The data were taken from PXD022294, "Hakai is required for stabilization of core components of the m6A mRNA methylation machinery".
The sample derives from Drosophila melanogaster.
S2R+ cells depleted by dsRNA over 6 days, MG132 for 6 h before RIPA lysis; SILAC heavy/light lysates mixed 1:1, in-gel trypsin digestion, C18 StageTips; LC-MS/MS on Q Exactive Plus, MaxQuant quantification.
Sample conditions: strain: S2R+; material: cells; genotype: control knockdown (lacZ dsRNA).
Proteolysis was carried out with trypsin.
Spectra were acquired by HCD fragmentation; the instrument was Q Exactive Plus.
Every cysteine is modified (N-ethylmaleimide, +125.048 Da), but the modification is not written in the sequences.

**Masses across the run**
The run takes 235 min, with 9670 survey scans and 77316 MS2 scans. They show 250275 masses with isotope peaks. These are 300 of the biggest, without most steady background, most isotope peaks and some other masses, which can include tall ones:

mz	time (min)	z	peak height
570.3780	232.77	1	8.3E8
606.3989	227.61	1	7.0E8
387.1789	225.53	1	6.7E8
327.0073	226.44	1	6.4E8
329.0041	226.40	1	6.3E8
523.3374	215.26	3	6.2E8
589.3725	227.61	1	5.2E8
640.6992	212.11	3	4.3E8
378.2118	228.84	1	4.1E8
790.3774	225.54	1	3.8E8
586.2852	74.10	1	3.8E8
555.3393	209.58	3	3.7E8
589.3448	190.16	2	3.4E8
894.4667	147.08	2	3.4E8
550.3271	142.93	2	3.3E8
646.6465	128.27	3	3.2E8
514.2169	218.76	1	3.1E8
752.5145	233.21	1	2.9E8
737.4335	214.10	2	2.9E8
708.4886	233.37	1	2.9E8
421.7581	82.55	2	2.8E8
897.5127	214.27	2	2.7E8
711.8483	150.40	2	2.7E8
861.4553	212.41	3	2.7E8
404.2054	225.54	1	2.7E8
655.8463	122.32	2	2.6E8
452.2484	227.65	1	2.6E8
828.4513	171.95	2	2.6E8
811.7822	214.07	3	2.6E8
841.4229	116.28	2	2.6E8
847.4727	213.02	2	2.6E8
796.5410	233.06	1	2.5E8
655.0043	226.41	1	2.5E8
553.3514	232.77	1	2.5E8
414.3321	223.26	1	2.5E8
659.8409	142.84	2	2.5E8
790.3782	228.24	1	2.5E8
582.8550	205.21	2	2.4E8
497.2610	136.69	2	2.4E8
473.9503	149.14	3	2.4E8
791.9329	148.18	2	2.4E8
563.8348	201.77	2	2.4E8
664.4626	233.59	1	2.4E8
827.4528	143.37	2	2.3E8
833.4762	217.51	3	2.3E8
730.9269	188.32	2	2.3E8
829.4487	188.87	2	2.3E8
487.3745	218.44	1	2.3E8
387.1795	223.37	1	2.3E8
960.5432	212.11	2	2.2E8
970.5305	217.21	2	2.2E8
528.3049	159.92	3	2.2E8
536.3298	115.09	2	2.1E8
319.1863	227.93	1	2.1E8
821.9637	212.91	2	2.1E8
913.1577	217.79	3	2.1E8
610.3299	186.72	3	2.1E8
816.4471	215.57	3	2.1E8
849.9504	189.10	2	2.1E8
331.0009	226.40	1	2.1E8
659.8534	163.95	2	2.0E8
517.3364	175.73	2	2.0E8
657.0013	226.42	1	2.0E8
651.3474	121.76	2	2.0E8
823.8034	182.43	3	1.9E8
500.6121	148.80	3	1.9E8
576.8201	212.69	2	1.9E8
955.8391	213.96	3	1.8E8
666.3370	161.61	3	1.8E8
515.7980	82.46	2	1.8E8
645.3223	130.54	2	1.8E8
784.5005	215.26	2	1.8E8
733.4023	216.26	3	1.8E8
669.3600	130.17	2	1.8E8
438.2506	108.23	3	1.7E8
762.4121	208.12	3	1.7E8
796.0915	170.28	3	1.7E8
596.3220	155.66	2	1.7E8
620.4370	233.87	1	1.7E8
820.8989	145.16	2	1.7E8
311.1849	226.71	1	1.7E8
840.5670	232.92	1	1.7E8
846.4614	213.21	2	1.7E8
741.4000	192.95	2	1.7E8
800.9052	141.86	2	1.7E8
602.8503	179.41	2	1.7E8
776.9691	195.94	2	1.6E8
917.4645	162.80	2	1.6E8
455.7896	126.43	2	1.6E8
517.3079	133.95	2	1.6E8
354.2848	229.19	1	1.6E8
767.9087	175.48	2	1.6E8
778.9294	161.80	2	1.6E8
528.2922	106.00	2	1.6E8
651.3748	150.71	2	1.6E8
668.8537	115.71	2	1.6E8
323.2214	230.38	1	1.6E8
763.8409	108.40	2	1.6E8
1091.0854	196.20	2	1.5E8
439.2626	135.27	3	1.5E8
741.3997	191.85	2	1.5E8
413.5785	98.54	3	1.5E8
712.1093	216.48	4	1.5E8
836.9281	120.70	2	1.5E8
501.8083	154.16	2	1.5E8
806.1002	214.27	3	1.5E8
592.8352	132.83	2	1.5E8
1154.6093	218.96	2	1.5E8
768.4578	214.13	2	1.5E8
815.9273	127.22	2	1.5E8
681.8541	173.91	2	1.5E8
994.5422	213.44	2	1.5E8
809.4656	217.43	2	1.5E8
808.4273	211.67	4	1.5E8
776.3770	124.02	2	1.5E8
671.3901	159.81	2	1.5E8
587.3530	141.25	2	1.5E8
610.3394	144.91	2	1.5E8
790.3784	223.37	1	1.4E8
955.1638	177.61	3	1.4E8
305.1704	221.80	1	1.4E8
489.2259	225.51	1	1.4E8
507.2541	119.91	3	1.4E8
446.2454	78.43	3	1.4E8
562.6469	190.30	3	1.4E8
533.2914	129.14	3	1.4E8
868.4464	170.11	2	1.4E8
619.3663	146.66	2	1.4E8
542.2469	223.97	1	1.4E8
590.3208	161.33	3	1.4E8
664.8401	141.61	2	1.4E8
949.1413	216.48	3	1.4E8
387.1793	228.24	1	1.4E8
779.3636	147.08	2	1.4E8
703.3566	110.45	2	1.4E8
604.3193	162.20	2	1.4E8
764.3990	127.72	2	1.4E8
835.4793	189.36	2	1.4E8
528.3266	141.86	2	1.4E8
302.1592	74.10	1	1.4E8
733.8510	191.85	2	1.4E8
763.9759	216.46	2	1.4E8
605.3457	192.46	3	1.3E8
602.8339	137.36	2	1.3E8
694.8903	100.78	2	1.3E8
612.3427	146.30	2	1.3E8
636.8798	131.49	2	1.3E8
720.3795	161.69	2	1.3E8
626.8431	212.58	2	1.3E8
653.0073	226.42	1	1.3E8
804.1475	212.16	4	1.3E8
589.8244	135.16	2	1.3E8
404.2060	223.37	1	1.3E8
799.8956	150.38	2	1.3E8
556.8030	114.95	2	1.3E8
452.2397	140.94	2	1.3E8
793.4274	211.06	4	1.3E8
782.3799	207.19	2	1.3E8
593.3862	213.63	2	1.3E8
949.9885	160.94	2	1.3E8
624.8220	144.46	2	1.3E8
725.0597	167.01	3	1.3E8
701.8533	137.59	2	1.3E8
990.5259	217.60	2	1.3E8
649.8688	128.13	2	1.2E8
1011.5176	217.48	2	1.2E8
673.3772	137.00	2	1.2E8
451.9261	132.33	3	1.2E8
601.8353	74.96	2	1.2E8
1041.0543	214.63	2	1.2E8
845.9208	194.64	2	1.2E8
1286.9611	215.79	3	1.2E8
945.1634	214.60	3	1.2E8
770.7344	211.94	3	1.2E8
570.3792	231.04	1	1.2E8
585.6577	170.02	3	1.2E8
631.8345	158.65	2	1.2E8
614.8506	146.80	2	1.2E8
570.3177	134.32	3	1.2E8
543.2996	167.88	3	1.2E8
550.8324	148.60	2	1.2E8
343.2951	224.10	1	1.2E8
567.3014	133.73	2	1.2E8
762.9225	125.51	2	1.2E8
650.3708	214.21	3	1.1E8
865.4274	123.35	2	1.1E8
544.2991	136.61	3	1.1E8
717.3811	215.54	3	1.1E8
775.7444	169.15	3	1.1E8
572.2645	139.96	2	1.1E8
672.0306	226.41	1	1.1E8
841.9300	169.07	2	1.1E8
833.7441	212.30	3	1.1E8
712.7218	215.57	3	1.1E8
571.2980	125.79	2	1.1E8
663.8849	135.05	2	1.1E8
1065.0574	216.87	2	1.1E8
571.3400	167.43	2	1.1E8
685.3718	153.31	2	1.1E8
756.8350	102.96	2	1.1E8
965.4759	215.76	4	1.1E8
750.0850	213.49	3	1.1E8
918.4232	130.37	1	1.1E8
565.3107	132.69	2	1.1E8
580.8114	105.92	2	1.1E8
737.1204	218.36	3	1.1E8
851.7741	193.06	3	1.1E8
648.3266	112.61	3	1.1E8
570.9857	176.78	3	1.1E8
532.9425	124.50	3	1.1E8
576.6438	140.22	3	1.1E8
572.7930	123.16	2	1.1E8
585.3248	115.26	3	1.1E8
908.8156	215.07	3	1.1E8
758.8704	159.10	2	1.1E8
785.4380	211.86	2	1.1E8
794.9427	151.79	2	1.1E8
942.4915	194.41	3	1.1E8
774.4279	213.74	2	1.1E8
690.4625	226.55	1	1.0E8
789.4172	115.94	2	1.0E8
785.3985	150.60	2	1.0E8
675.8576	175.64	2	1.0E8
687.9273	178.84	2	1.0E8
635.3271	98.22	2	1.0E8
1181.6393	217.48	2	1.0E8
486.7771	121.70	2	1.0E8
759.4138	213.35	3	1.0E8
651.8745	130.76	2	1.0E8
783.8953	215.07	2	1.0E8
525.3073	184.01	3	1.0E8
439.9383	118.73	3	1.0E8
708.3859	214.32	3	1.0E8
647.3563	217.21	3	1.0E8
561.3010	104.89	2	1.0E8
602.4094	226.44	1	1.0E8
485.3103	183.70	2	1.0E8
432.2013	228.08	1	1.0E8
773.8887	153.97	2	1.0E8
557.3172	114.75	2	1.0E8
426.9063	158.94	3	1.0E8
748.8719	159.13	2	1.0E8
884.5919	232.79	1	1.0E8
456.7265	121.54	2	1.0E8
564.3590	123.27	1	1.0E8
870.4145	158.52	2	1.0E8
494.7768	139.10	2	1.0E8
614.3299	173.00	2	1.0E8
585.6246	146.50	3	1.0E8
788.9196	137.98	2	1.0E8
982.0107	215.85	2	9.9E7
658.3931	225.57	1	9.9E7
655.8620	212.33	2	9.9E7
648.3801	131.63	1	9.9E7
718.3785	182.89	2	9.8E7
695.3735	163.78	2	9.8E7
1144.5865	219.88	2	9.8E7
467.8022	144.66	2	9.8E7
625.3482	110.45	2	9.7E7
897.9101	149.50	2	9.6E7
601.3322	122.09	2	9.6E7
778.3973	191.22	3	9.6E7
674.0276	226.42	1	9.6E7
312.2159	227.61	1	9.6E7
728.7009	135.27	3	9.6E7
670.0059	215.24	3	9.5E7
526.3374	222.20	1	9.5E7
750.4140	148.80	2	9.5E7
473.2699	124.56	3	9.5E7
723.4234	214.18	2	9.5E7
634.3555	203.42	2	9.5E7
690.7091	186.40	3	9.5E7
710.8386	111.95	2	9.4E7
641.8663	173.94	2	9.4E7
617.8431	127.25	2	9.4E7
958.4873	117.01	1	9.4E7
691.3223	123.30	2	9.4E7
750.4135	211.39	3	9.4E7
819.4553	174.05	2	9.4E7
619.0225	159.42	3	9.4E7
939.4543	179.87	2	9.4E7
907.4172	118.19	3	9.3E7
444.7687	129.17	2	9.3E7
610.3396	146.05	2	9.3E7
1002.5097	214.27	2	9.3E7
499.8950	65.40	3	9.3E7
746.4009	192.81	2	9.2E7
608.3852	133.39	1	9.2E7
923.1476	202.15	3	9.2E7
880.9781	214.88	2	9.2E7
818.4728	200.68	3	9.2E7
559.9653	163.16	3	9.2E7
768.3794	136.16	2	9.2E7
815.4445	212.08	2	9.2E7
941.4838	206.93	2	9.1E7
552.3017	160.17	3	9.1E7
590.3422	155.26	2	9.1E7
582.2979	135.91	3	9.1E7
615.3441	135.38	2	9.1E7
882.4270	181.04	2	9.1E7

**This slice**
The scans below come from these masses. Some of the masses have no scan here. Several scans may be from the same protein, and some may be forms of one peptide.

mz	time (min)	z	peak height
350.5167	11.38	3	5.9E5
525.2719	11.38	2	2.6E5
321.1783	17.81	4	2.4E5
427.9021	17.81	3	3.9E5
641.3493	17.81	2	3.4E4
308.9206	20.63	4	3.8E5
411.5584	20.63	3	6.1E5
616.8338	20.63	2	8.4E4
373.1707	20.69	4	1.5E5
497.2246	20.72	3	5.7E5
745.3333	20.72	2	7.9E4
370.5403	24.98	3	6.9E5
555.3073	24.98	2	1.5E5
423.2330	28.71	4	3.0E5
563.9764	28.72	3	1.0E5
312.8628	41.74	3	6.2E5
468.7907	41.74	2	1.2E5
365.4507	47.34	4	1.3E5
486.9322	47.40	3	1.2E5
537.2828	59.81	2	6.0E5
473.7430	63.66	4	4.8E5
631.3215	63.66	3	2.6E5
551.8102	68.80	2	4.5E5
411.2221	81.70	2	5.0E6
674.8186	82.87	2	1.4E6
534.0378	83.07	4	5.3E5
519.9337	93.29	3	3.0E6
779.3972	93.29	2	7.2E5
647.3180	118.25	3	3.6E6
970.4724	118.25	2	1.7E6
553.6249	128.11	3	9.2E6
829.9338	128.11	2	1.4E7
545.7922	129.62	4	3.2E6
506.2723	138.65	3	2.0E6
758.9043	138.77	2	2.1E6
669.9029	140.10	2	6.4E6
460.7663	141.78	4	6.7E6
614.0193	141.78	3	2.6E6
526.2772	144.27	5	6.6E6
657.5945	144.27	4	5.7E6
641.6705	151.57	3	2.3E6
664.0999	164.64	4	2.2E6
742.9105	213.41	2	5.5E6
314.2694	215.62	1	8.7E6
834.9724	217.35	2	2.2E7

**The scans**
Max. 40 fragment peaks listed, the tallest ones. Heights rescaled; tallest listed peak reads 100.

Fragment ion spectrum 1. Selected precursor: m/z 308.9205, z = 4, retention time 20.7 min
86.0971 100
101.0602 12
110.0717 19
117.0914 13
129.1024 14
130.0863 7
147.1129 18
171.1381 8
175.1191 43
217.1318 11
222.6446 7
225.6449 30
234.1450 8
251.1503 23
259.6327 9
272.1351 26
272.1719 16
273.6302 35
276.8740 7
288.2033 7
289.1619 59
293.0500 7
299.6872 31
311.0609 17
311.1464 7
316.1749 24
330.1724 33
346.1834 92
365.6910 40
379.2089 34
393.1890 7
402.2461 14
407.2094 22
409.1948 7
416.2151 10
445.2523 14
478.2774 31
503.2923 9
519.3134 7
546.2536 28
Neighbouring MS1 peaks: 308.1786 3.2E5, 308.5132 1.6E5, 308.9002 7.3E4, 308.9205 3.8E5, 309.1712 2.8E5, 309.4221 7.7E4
Fragment annotation:
175.1191: y1 +R
289.1619: y2 +N
402.2461: y3 +I
503.2923: y4 +T
409.1948: b3 +HRD
546.2536: b4 +H
273.6302: b4++
330.1724: b5++ +L
365.6910: b6++ +A
416.2151: b7++ +T
272.1351: y2-NH3
407.2094: b7-H2O++
251.1503: int HL
86.0971: immonium L/I
110.0717: immonium H
First choice: HRDHLATINR (near certain, 99%)

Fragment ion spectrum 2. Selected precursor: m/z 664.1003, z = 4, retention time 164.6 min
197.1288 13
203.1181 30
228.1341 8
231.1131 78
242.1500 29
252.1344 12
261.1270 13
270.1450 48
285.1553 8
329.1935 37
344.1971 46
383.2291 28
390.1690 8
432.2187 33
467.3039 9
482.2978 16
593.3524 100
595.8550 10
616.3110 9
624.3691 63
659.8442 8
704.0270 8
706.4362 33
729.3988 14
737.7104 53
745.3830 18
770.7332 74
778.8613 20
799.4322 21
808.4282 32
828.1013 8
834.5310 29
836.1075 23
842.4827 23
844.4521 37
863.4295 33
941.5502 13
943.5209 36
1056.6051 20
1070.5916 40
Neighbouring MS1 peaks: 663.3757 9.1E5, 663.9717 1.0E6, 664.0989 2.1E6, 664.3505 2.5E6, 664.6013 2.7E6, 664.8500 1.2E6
Fragment annotation:
593.3524: y5
706.4362: y6 +L
834.5310: y7 +K
467.3039: y8++ +V
595.8550: y10++ +QE
704.0270: y17+++
737.7104: y18+++ +T
770.7332: y19+++ +V
808.4282: y20+++ +L
231.1131: b2 +[Delta:H(2)C(2)]-FG
344.1971: b3 +L
203.1181: a2
659.8442: precursor-NH3++++
First choice: [Delta:H(2)C(2)]-FGLVTNREEFEDQEVKLPAHLR (long shot, 35%)

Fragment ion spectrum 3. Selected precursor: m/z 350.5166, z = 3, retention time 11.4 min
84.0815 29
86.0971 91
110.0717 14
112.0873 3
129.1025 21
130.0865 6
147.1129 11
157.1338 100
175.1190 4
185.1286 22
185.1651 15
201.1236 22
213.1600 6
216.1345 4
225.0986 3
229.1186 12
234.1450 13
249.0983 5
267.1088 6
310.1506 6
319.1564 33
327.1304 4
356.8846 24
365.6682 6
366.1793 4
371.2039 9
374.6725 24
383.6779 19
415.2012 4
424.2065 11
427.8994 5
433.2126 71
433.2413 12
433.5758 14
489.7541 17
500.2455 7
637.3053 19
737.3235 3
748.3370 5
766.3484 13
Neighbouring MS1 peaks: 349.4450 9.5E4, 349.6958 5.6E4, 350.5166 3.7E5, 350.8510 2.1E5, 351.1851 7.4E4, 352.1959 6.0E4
Fragment annotation:
147.1129: y1 +K
234.1450: y2 +S
371.2039: y3 +H
500.2455: y4 +E
637.3053: y5 +H
319.1564: y5++
766.3484: y6 +E
383.6779: y6++
433.2126: y7++ +V
489.7541: y8++ +L
185.1286: b2 +AL
129.1025: y1-H2O
130.0865: y1-NH3
216.1345: y2-H2O
310.1506: y5-H2O++
748.3370: y6-H2O
374.6725: y6-H2O++
424.2065: y7-H2O++
157.1338: a2
185.1651: int LV-CO
201.1236: int VE-CO
213.1600: int LV
225.0986: int HS
229.1186: int VE
249.0983: int EH-H2O
267.1088: int EH
366.1793: int VEH
84.0815: immonium K-NH3
86.0971: immonium L/I
110.0717: immonium H
First choice: ALVEHEHSK (near certain, 99%)

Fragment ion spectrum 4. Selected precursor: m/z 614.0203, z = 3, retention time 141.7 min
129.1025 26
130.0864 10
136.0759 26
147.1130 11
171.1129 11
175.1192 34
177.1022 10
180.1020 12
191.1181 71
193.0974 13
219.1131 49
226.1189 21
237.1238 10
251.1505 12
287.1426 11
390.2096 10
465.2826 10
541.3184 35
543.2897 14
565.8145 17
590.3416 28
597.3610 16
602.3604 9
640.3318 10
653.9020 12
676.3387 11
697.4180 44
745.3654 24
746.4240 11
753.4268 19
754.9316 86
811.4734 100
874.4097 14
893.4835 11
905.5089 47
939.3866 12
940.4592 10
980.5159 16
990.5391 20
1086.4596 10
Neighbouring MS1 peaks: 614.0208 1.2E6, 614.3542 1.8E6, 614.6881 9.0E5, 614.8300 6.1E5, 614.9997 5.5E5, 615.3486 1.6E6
Fragment annotation:
175.1192: y1 +R
597.3610: y9++
653.9020: y10++ +L
697.4180: y11++ +S
754.9316: y12++ +D
811.4734: y13++ +L
541.3184: y13+++
590.3416: y14+++ +F
219.1131: b2 +AF
746.4240: y12-NH3++
191.1181: a2
First choice: AFLDSLKERHELLLR (very likely, 90%)

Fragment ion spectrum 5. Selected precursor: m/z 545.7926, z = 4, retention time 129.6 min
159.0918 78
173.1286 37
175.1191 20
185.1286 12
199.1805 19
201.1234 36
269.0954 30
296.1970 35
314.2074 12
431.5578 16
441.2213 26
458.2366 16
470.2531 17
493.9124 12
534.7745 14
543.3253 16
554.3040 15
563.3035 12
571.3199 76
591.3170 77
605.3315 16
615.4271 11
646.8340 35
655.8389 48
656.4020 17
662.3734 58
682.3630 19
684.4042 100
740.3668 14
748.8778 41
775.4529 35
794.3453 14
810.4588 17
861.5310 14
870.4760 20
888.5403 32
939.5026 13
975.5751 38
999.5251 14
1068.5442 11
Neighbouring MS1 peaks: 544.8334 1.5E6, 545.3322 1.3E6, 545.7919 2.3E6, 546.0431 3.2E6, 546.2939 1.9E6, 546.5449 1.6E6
Fragment annotation:
175.1191: y1 +R
441.2213: y3 +HE
554.3040: y4 +L
682.3630: y5 +Q
810.4588: y6 +K
939.5026: y7 +E
470.2531: y7++
1068.5442: y8 +E
534.7745: y8++
591.3170: y9++ +L
655.8389: y10++ +E
748.8778: y11++ +W
458.2366: b4
571.3199: b5 +L
684.4042: b6 +L
870.4760: b7 +W
999.5251: b8 +E
646.8340: y10-H2O++
740.3668: y11-NH3++
543.3253: a5
185.1286: int AL
159.0918: immonium W
First choice: TREALLWELEEKQLHER (near certain, 99%)

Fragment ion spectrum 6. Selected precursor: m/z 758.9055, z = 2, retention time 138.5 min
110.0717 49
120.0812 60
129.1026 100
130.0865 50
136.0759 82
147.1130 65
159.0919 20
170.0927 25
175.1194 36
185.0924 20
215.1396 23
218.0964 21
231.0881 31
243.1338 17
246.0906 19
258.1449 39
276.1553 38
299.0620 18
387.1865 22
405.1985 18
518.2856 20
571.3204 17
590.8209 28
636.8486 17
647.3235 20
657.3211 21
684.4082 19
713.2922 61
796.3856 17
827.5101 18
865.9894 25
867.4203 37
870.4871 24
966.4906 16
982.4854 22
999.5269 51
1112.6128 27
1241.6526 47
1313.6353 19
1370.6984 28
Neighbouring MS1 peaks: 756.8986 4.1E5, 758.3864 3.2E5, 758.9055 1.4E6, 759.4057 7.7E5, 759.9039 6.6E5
Against scan 5, the neutral mass is about 663.34 Da lighter. The peaks in common include scan 5's b5, b6, b7 and b8. Shifted by that mass: scan 5's y6 to 147.1130 (y1 here), y7 to 276.1553 (y2 here), y8 to 405.1985 (y3 here).
Fragment annotation:
147.1130: y1 +K
276.1553: y2 +E
405.1985: y3 +E
518.2856: y4 +L
647.3235: y5 +E
571.3204: b5
684.4082: b6 +L
870.4871: b7 +W
999.5269: b8 +E
1112.6128: b9 +L
1241.6526: b10 +E
1370.6984: b11 +E
129.1026: y1-H2O
130.0865: y1-NH3
258.1449: y2-H2O
387.1865: y3-H2O
215.1396: int EL-CO
243.1338: int EL
159.0919: immonium W
First choice: TREALLWELEEK (near certain, 99%)

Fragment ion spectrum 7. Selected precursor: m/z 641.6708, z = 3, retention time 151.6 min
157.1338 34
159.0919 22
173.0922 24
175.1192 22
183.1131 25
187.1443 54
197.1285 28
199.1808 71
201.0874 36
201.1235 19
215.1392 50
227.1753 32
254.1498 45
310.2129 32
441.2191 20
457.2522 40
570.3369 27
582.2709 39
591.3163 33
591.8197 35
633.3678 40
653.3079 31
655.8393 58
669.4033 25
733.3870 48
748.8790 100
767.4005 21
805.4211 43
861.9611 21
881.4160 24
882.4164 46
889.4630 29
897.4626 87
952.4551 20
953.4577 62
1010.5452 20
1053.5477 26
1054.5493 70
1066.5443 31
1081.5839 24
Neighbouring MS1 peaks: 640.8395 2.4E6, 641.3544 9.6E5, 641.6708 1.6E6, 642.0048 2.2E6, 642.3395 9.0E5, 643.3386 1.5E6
Against scan 5, the neutral mass is about 257.15 Da lighter. The peaks in common include scan 5's y1, y3, y9++, y10++ and y11++. Shifted by that mass: that scan's b4 to 201.0874 (b2 here).
Fragment annotation:
175.1192: y1 +R
441.2191: y3 +HE
591.3163: y9++
655.8393: y10++ +E
748.8790: y11++ +W
805.4211: y12++ +L
861.9611: y13++ +L
201.0874: b2 +EA
733.3870: b12-NH3++
173.0922: a2
159.0919: immonium W
591.8197: y9++ isotope
First choice: EALLWELEEKQLHER (near certain, 99%)
Probable co-eluting peptide: ITIADLAPM[Oxidation]YR, 2+, precursor 640.34. Ions: b2 215.1392, y4 582.2709, y5 653.3079, y7 881.4160, y8 952.4551

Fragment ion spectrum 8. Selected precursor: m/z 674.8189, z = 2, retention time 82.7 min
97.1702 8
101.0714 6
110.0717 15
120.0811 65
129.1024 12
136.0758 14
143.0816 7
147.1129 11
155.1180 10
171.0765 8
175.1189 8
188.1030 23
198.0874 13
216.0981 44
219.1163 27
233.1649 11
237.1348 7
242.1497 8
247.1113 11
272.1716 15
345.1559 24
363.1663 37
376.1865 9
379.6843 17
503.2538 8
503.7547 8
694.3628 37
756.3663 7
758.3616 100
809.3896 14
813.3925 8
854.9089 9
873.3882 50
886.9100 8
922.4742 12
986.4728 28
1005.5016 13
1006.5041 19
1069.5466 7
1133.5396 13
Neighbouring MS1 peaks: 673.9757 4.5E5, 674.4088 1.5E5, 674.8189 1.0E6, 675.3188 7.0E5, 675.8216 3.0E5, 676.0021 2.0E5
Fragment annotation:
175.1189: y1 +R
272.1716: y2 +P
758.3616: y6
379.6843: y6++
873.3882: y7 +D
986.4728: y8 +I
1133.5396: y9 +F
216.0981: b2 +NT
363.1663: b3 +F
694.3628: y6-CH4SO
809.3896: y7-CH4SO
922.4742: y8-CH4SO
1069.5466: y9-CH4SO
198.0874: b2-H2O
345.1559: b3-H2O
188.1030: a2
376.1865: int FID
101.0714: immonium Q
120.0811: immonium F
First choice: NTFIDPQNM[Oxidation]PR (near certain, 99%)

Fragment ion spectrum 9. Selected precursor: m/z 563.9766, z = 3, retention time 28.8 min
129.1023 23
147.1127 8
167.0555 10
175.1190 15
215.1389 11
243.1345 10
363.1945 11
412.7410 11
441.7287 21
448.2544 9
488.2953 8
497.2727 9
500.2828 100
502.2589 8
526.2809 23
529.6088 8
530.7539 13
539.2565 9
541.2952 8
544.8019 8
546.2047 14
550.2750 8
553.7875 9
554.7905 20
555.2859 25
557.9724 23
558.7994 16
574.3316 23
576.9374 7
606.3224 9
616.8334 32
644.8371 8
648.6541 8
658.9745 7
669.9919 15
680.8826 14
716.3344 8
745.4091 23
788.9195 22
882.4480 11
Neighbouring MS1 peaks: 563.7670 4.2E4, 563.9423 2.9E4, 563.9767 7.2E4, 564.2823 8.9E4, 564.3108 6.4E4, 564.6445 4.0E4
Against scan 1, the neutral mass is about 457.26 Da heavier. Shared peaks include that scan's y1. Moved by the same mass, divided by the ion's charge: that scan's b4++ to 502.2589 (b8++ here), b5++ to 558.7994 (b9++ here), b7++ to 644.8371 (b11++ here).
Fragment annotation:
175.1190: y1 +R
574.3316: y5
412.7410: y7++ +HL
616.8334: y10++ +HRD
680.8826: y11++ +K
745.4091: y12++ +E
497.2727: y12+++
788.9195: y13++ +S
526.2809: y13+++
502.2589: b8++
558.7994: b9++ +L
644.8371: b11++ +AT
557.9724: precursor-H2O+++
First choice: LSEKHRDHLATINR (near certain, 99%)

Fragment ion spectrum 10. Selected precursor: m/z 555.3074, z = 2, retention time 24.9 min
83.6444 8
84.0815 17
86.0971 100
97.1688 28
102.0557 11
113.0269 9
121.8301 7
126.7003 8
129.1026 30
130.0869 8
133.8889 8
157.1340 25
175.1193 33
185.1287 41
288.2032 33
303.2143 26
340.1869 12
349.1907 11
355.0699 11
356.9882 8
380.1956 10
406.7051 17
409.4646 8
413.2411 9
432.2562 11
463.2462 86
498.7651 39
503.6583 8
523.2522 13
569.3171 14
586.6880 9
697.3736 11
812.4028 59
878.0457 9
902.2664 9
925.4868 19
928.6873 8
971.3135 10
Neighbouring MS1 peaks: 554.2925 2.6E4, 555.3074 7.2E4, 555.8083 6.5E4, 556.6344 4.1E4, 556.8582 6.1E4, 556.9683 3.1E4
Fragment annotation:
175.1193: y1 +R
303.2143: y2 +K
432.2562: y3 +E
569.3171: y4 +H
697.3736: y5 +Q
349.1907: y5++
812.4028: y6 +D
406.7051: y6++
925.4868: y7 +I
463.2462: y7++
498.7651: y8++ +A
185.1287: b2 +LA
413.2411: b4 +ID
340.1869: y5-H2O++
157.1340: a2
84.0815: immonium K-NH3
86.0971: immonium L/I
102.0557: immonium E
First choice: LAIDQHEKR (near certain, 99%)

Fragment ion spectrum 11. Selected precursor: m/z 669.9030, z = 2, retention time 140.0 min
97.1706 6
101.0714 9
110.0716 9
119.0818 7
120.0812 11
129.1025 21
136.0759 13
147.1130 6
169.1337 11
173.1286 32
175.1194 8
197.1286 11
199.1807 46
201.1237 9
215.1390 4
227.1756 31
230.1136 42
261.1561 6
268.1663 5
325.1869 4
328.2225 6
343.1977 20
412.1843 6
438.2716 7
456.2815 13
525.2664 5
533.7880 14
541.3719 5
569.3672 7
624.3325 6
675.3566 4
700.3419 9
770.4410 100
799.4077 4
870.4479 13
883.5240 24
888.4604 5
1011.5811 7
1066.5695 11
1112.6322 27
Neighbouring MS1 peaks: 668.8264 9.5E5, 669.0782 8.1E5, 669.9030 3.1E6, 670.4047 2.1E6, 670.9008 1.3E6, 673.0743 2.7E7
Fragment annotation:
147.1130: y1 +K
770.4410: y7
883.5240: y8 +L
1011.5811: y9 +Q
1112.6322: y10 +T
227.1756: b2 +LI
328.2225: b3 +T
456.2815: b4 +Q
569.3672: b5 +L
129.1025: y1-H2O
438.2716: b4-H2O
199.1807: a2
541.3719: a5
197.1286: int IT-H2O
215.1390: int IT
230.1136: int TQ
325.1869: int ITQ-H2O
343.1977: int ITQ
412.1843: int PANE
525.2664: int PANEL
624.3325: int PANELV
101.0714: immonium Q
First choice: LITQLPANELVK (very likely, 90%)

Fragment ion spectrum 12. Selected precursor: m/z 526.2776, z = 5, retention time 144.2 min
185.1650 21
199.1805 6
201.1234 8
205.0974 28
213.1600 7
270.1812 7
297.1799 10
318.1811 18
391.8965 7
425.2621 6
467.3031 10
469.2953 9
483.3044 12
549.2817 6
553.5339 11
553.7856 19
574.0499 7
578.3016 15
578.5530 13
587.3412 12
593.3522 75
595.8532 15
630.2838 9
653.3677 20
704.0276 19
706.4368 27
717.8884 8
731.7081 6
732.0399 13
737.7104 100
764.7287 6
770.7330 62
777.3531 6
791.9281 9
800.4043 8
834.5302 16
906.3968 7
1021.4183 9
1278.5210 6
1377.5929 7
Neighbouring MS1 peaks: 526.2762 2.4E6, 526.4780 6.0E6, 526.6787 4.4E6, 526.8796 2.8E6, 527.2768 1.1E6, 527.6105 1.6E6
Fragment annotation:
425.2621: y3 +HLR
593.3522: y5 +PA
297.1799: y5++
706.4368: y6 +L
834.5302: y7 +K
467.3031: y8++ +V
595.8532: y10++ +QE
653.3677: y11++ +D
717.8884: y12++ +E
704.0276: y17+++
737.7104: y18+++ +T
770.7330: y19+++ +V
205.0974: b2 +FG
318.1811: b3 +L
587.3412: y10-NH3++
185.1650: int LV-CO
201.1234: int VT
213.1600: int LV
270.1812: int GLV
First choice: FGLVTNREEFEDQEVKLPAHLR (near certain, 99%)

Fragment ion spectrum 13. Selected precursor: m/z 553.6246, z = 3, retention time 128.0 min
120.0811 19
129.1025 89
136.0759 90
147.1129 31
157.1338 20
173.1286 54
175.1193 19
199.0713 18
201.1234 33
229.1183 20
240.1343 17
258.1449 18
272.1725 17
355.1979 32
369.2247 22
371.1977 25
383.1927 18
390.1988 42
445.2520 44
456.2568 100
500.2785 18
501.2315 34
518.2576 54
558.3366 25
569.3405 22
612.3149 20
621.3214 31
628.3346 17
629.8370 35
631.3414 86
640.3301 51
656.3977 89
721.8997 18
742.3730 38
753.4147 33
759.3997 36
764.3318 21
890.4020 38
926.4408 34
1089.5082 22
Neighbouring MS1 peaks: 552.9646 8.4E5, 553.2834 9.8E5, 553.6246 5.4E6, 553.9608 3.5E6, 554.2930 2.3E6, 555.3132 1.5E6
Fragment annotation:
147.1129: y1 +K
390.1988: y3 +NE
518.2576: y4 +Q
631.3414: y5 +L
759.3997: y6 +Q
629.8370: y10++
721.8997: y12++ +AI
129.1025: y1-H2O
258.1449: y2-H2O
501.2315: y4-NH3
742.3730: y6-NH3
371.1977: y6-H2O++
621.3214: y10-NH3++
199.0713: b2-H2O
383.1927: b4-H2O
640.3301: b6-H2O
753.4147: b7-H2O
First choice: ESAIKELEQLQNEK (near certain, 99%)

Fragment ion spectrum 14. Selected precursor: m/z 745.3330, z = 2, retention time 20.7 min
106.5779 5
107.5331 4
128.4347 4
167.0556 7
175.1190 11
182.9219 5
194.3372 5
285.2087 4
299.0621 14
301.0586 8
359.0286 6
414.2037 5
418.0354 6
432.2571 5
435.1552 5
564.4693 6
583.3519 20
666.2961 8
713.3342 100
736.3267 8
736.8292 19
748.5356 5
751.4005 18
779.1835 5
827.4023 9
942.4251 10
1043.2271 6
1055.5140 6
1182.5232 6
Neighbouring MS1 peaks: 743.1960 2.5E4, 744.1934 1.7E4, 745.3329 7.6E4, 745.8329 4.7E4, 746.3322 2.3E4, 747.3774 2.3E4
Fragment annotation:
175.1190: y1 +R
432.2571: y3 +KE
827.4023: y6 +HEE
414.2037: y6++
942.4251: y7 +D
1055.5140: y8 +L
666.2961: y10++ +M[Oxidation]E
435.1552: b4
713.3342: precursor-CH4SO++
736.3267: precursor-H2O++
First choice: SAM[Oxidation]ELDHEEKER (near certain, 99%)

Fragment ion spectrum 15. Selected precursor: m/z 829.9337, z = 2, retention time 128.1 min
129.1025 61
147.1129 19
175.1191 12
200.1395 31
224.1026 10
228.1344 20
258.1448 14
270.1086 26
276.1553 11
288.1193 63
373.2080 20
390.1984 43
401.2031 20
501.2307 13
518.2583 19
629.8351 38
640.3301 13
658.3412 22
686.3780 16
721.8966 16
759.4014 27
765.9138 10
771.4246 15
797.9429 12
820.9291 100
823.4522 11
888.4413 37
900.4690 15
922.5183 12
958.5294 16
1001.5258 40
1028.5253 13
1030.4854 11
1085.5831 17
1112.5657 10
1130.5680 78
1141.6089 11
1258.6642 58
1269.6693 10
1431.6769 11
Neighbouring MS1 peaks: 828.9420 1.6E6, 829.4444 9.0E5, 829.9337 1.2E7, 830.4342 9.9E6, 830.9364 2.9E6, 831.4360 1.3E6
The same neutral mass as scan 13, in a different charge state and at about the same time. Shared peaks include scan 13's y1, y3, y4, y6, y10++ and y12++.
Fragment annotation:
147.1129: y1 +K
276.1553: y2 +E
390.1984: y3 +N
518.2583: y4 +Q
759.4014: y6 +QL
888.4413: y7 +E
1001.5258: y8 +L
1130.5680: y9 +E
1258.6642: y10 +K
629.8351: y10++
686.3780: y11++ +I
721.8966: y12++ +A
288.1193: b3 +ESA
401.2031: b4 +I
658.3412: b6 +KE
771.4246: b7 +L
900.4690: b8 +E
1028.5253: b9 +Q
1141.6089: b10 +L
1269.6693: b11 +Q
129.1025: y1-H2O
258.1448: y2-H2O
501.2307: y4-NH3
1112.5657: y9-H2O
270.1086: b3-H2O
640.3301: b6-H2O
373.2080: a4
820.9291: precursor-H2O++
First choice: ESAIKELEQLQNEK (near certain, 99%)

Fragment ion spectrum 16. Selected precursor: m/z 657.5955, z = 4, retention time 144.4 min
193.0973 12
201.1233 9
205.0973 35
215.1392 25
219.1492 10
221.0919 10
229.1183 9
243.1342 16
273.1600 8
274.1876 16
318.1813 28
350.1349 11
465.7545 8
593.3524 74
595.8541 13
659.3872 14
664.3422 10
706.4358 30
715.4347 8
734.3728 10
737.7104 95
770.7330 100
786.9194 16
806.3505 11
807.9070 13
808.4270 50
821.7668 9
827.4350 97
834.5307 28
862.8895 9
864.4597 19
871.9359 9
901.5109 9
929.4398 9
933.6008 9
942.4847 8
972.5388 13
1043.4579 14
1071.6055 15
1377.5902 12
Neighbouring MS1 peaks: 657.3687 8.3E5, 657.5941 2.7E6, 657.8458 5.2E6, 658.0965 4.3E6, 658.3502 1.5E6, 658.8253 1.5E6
Same neutral mass as scan 12, in a different charge state and at about the same time. The peaks in common include scan 12's b2, b3, y5, y6, y7, y10++, y18+++ and y19+++.
Fragment annotation:
593.3524: y5
706.4358: y6 +L
834.5307: y7 +K
933.6008: y8 +V
595.8541: y10++ +QE
737.7104: y18+++
770.7330: y19+++ +V
808.4270: y20+++ +L
827.4350: y21+++ +G
205.0973: b2 +FG
318.1813: b3 +L
201.1233: int VT
229.1183: int EV
First choice: FGLVTNREEFEDQEVKLPAHLR (very likely, 90%)

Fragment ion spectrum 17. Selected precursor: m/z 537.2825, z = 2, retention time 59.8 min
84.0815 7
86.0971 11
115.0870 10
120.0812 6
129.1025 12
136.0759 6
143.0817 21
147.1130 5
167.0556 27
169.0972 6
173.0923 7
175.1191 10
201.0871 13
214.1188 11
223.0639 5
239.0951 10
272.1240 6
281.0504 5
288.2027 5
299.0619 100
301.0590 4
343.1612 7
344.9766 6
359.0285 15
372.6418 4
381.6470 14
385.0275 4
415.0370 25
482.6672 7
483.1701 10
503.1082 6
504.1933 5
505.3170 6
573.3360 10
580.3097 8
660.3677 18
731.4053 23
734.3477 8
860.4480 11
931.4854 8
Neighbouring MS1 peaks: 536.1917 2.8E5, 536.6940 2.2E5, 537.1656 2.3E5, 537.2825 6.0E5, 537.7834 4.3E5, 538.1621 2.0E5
Fragment annotation:
175.1191: y1 +R
288.2027: y2 +L
573.3360: y5 +GVE
660.3677: y6 +S
731.4053: y7 +A
860.4480: y8 +E
931.4854: y9 +A
143.0817: b2 +AA
214.1188: b3 +A
343.1612: b4 +E
115.0870: a2
272.1240: int AAE
86.0971: immonium L/I
First choice: AAAEASGVELR (near certain, 99%)

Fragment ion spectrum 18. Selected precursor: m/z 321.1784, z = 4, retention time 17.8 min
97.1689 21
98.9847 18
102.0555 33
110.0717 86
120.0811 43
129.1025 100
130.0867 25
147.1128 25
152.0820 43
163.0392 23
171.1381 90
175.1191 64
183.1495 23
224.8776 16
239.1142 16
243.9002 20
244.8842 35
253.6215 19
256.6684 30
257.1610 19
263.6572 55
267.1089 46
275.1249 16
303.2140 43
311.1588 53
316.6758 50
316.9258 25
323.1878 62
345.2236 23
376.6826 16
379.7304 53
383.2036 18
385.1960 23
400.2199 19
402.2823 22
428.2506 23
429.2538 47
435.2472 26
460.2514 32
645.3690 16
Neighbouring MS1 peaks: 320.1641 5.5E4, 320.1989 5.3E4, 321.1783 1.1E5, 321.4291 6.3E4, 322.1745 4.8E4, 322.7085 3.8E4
Fragment annotation:
175.1191: y1 +R
303.2140: y2 +K
402.2823: y3 +V
645.3690: y5 +DQ
323.1878: y5++
379.7304: y6++ +L
267.1089: b2 +HE
376.6826: b6++
257.1610: y4-NH3++
435.2472: y7-H2O++
253.6215: b4-H2O++
239.1142: a2
316.6758: precursor-H2O++++
316.9258: precursor-NH3++++
102.0555: immonium E
110.0717: immonium H
First choice: HEKELDQVKR (near certain, 99%)

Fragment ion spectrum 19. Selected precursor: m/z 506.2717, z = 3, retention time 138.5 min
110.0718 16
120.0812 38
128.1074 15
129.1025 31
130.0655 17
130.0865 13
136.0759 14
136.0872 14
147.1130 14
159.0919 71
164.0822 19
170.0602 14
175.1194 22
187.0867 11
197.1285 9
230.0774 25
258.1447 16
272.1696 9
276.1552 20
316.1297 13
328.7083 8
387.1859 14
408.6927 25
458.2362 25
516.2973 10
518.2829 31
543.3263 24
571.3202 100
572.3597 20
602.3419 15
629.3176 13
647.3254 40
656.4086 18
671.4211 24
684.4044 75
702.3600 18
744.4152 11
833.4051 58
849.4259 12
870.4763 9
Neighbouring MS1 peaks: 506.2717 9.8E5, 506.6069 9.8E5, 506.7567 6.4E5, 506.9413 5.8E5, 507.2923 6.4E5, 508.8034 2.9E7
Same neutral mass as scan 6, in a different charge state and at about the same time. Recurring here: that scan's b5, b6, b7, y1, y2, y4 and y5.
Fragment annotation:
147.1130: y1 +K
276.1552: y2 +E
518.2829: y4 +LE
647.3254: y5 +E
833.4051: y6 +W
458.2362: b4
571.3202: b5 +L
684.4044: b6 +L
870.4763: b7 +W
129.1025: y1-H2O
130.0865: y1-NH3
258.1447: y2-H2O
387.1859: y3-H2O
629.3176: y5-H2O
408.6927: y6-NH3++
543.3263: a5
656.4086: a6
316.1297: int WE
159.0919: immonium W
First choice: TREALLWELEEK (near certain, 99%)

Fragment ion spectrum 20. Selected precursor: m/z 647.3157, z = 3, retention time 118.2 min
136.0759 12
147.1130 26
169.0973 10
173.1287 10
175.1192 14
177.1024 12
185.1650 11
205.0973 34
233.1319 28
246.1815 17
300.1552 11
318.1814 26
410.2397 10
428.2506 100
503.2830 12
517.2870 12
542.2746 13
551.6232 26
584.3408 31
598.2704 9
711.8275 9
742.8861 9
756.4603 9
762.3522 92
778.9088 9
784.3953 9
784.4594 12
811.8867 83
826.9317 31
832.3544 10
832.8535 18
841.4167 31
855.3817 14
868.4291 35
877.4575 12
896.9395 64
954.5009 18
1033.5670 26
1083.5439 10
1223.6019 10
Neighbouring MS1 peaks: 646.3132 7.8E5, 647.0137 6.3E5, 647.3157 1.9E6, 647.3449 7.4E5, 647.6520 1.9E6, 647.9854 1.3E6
Fragment annotation:
147.1130: y1 +K
246.1815: y2 +V
503.2830: y4 +QE
711.8275: y11++
762.3522: y12++ +T
811.8867: y13++ +V
868.4291: y14++ +L
896.9395: y15++ +G
205.0973: b2 +FG
318.1814: b3 +L
177.1024: a2
First choice: FGLVTNREEFEDQEVK (near certain, 99%)
Probable co-eluting peptide: NVRVEGEGLEASIGVPPSK, 3+, precursor 646.68. Ions: y4 428.2506, y6 584.3408, b7 784.3953, y8 784.4594, b8 841.4167, b9 954.5009, b10 1083.5439

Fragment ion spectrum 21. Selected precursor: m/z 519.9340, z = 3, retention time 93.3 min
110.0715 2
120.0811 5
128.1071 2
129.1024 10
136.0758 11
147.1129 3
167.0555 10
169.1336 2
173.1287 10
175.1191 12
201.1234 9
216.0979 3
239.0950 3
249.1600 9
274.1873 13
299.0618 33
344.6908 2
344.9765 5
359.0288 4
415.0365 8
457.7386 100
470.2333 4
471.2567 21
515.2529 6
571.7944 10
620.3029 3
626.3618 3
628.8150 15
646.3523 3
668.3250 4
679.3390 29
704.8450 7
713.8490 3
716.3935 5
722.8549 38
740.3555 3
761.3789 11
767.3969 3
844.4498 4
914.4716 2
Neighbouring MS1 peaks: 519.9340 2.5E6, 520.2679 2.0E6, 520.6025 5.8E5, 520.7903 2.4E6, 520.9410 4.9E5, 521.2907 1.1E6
Fragment annotation:
175.1191: y1 +R
344.6908: y5++
914.4716: y7 +PE
457.7386: y7++
515.2529: y8++ +D
571.7944: y9++ +L
628.8150: y10++ +N
679.3390: y11++ +T
722.8549: y12++ +S
201.1234: b2 +IS
620.3029: y10-NH3++
713.8490: y12-H2O++
173.1287: a2
216.0979: int TN
740.3555: int PEIERD
First choice: ISTNLDPEIERDR (near certain, 99%)

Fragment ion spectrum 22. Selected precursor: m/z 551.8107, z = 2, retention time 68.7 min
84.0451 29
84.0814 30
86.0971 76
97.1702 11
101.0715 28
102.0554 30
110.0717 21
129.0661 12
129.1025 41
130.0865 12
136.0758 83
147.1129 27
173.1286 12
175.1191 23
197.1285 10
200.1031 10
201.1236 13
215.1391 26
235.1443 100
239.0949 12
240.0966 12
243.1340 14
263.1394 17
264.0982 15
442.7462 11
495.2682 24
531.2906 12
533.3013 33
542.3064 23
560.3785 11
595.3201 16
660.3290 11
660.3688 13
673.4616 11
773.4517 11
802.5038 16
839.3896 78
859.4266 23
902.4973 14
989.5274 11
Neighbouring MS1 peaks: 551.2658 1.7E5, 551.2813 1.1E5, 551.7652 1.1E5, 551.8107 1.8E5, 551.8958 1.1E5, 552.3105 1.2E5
Fragment annotation:
147.1129: y1 +K
660.3688: y5
773.4517: y6 +I
902.4973: y7 +E
989.5274: y8 +S
495.2682: y8++
201.1236: b2 +LS
129.1025: y1-H2O
130.0865: y1-NH3
442.7462: y7-H2O++
173.1286: a2
84.0451: immonium E-H2O
84.0814: immonium K-NH3
86.0971: immonium L/I
102.0554: immonium E
First choice: LSEIDERLK (near certain, 99%)

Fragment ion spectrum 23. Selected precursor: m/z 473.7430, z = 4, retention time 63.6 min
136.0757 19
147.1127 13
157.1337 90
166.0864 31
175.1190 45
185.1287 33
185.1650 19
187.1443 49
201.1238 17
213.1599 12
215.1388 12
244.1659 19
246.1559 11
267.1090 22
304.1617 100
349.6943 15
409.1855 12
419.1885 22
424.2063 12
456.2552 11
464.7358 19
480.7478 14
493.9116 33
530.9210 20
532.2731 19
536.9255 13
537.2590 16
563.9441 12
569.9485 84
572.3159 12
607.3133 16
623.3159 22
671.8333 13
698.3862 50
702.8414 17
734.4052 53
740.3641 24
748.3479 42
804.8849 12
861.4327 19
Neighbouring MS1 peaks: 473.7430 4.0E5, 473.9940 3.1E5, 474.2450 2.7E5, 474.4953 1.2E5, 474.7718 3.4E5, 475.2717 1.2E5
Compared with scan 3, the neutral mass is about 842.41 Da heavier. Shared peaks include scan 3's b2. Moved by the same mass, divided by the ion's charge: scan 3's y5++ to 740.3641 (y12++ here), y6++ to 804.8849 (y13++ here).
Fragment annotation:
175.1190: y1 +R
304.1617: y2 +E
419.1885: y3 +D
532.2731: y4 +I
748.3479: y6 +SE
861.4327: y7 +L
607.3133: y10++ +HSK
671.8333: y11++ +E
740.3641: y12++ +H
493.9116: y12+++
804.8849: y13++ +E
536.9255: y13+++
569.9485: y14+++ +V
185.1287: b2 +AL
157.1337: a2
185.1650: int LV-CO
201.1238: int LS
213.1599: int LV
267.1090: int EH
537.2590: y13+++ isotope
First choice: ALVEHEHSKLSEIDER (near certain, 99%)

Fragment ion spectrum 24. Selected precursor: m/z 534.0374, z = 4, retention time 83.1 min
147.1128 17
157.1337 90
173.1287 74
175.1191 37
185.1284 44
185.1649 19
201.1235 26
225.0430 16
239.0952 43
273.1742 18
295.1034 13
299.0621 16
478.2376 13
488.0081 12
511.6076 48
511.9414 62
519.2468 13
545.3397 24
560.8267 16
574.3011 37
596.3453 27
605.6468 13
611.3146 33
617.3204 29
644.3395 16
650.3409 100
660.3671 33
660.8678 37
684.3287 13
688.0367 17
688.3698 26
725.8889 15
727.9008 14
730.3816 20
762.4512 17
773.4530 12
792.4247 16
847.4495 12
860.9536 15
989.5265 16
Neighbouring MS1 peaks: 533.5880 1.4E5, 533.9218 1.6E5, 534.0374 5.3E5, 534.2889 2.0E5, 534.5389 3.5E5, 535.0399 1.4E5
Compared with scan 23, this peptide measures about 241.18 Da heavier. Recurring here: scan 23's b2. Shifted by that mass, divided by the ion's charge: that scan's y2 to 545.3397 (y4 here), y3 to 660.3671 (y5 here), y4 to 773.4530 (y6 here), y6 to 989.5265 (y8 here), y10++ to 727.9008 (y12++ here).
Fragment annotation:
147.1128: y1 +K
545.3397: y4 +ERL
273.1742: y4++
660.3671: y5 +D
773.4530: y6 +I
989.5265: y8 +SE
727.9008: y12++
792.4247: y13++ +E
860.9536: y14++ +H
574.3011: y14+++
617.3204: y15+++ +E
650.3409: y16+++ +V
488.0081: y16++++
688.0367: y17+++ +L
185.1284: b2 +AL
157.1337: a2
173.1287: int LS-CO
201.1235: int LS
688.3698: y17+++ isotope
First choice: ALVEHEHSKLSEIDERLK (near certain, 99%)

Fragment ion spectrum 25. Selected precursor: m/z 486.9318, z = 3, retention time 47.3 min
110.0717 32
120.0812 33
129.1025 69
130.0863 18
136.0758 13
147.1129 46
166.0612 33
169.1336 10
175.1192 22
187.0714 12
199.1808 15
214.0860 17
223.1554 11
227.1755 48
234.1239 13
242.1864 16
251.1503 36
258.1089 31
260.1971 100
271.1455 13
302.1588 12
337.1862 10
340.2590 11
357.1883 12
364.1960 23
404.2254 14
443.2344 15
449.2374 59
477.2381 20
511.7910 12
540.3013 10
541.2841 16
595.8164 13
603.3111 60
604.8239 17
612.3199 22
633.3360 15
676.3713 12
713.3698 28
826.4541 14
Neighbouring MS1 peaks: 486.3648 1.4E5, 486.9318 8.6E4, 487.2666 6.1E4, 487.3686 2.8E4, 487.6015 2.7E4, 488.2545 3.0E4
Fragment annotation:
175.1192: y1 +R
404.2254: y3 +TQ
541.2841: y4 +H
271.1455: y4++
612.3199: y5 +A
713.3698: y6 +T
357.1883: y6++
826.4541: y7 +L
511.7910: y9++ +PV
540.3013: y10++ +G
604.8239: y11++ +E
449.2374: y12+++ +H
251.1503: b2 +IH
633.3360: b6
595.8164: y11-H2O++
223.1554: a2
110.0717: immonium H
First choice: IHEGPVLTAHTQR (near certain, 99%)

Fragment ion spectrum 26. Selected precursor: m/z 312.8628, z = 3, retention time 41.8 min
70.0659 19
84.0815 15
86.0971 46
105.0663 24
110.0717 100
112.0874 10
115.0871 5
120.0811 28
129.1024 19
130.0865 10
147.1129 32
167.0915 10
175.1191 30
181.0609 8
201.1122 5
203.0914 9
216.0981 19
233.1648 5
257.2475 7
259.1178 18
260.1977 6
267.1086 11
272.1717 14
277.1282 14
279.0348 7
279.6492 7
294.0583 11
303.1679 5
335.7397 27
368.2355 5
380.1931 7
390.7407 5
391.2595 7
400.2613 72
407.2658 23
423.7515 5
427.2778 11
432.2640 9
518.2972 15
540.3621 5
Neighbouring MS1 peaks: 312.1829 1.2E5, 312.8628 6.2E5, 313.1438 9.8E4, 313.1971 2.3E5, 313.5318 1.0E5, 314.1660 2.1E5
Fragment annotation:
175.1191: y1 +R
335.7397: y5++
400.2613: y6++ +E
267.1086: b2 +HE
380.1931: b3 +L
427.2778: y3-NH3
540.3621: y4-NH3
391.2595: y6-H2O++
86.0971: immonium L/I
110.0717: immonium H
112.0874: immonium R-NH3
First choice: HELLLRR (very likely, 95%)

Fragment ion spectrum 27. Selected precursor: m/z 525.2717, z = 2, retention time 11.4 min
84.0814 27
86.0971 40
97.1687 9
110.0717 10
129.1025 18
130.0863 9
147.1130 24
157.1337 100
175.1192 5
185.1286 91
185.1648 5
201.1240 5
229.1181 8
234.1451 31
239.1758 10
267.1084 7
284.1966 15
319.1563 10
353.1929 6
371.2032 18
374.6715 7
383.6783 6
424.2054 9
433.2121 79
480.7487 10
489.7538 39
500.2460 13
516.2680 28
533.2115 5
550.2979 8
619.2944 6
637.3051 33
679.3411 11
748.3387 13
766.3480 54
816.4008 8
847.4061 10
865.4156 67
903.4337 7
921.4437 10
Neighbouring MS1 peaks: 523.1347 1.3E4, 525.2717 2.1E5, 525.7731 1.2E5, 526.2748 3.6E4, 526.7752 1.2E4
Same neutral mass as scan 3, in a different charge state and at about the same time. Recurring here: that scan's y3, y4, y5, y5++, y6, y6++, y7++ and y8++.
Fragment annotation:
147.1130: y1 +K
234.1451: y2 +S
371.2032: y3 +H
500.2460: y4 +E
637.3051: y5 +H
319.1563: y5++
766.3480: y6 +E
383.6783: y6++
865.4156: y7 +V
433.2121: y7++
489.7538: y8++ +L
185.1286: b2 +AL
284.1966: b3 +V
550.2979: b5 +EH
679.3411: b6 +E
816.4008: b7 +H
903.4337: b8 +S
129.1025: y1-H2O
130.0863: y1-NH3
353.1929: y3-H2O
619.2944: y5-H2O
748.3387: y6-H2O
374.6715: y6-H2O++
847.4061: y7-H2O
424.2054: y7-H2O++
480.7487: y8-H2O++
157.1337: a2
516.2680: precursor-H2O++
201.1240: int VE-CO
229.1181: int VE
267.1084: int EH
533.2115: int EHEH
84.0814: immonium K-NH3
86.0971: immonium L/I
110.0717: immonium H
First choice: ALVEHEHSK (near certain, 99%)

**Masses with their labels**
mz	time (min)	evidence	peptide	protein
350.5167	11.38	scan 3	ALVEHEHSK	Slik
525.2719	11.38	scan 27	ALVEHEHSK	Slik
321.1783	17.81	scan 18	HEKELDQVKR	Slik
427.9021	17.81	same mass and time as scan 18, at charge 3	HEKELDQVKR	Slik
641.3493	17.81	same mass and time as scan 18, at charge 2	HEKELDQVKR	Slik
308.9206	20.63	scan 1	HRDHLATINR	Slik
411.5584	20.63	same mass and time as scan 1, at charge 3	HRDHLATINR	Slik
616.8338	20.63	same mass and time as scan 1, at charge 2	HRDHLATINR	Slik
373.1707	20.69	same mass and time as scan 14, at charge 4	SAM[Oxidation]ELDHEEKER	Slik
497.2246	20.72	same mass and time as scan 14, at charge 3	SAM[Oxidation]ELDHEEKER	Slik
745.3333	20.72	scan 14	SAM[Oxidation]ELDHEEKER	Slik
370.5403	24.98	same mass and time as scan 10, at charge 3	LAIDQHEKR	Slik
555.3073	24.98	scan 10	LAIDQHEKR	Slik
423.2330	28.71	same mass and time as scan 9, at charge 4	LSEKHRDHLATINR	Slik
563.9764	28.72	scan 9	LSEKHRDHLATINR	Slik
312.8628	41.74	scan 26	HELLLRR	Slik
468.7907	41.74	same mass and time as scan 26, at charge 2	HELLLRR	Slik
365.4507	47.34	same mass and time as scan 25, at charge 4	IHEGPVLTAHTQR	Slik
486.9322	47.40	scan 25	IHEGPVLTAHTQR	Slik
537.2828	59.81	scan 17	AAAEASGVELR	Slik
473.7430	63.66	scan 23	ALVEHEHSKLSEIDER	Slik
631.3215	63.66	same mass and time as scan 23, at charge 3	ALVEHEHSKLSEIDER	Slik
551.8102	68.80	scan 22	LSEIDERLK	Slik
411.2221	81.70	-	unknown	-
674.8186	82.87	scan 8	NTFIDPQNM[Oxidation]PR	Slik
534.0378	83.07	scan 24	ALVEHEHSKLSEIDERLK	Slik
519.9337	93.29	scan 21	ISTNLDPEIERDR	Slik
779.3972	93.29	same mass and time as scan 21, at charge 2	ISTNLDPEIERDR	Slik
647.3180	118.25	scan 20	FGLVTNREEFEDQEVK	Slik
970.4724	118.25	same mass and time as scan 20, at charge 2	FGLVTNREEFEDQEVK	Slik
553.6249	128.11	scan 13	ESAIKELEQLQNEK	Slik
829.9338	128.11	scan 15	ESAIKELEQLQNEK	Slik
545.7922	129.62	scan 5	TREALLWELEEKQLHER	Slik
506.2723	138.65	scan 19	TREALLWELEEK	Slik
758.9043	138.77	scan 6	TREALLWELEEK	Slik
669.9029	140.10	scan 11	LITQLPANELVK	Slik
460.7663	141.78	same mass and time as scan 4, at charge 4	AFLDSLKERHELLLR	Slik
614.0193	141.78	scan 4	AFLDSLKERHELLLR	Slik
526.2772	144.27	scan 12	FGLVTNREEFEDQEVKLPAHLR	Slik
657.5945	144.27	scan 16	FGLVTNREEFEDQEVKLPAHLR	Slik
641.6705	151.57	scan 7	EALLWELEEKQLHER	Slik
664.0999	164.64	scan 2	[Delta:H(2)C(2)]-FGLVTNREEFEDQEVKLPAHLR (only a guess)	Slik, if the peptide is right
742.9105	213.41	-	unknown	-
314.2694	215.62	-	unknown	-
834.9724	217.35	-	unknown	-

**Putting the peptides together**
- Scans 1, 3, 4, 5, 6, 7, 8, 9, 10, 11, 12, 13, 14, 15, 16, 17, 18, 19, 20, 21, 22, 23, 24, 25, 26 and 27: 22 peptides of Sterile20-like kinase, isoform B (Slik, Q9W179). These scans cover residues 1056-1097, 1109-1125, 1148-1157, 1198-1210, 1245-1258, 1261-1278, 1301-1331, 1345-1355, 1432-1443 and 1492-1515 of its 1703 residues. Scan 2 may belong here too.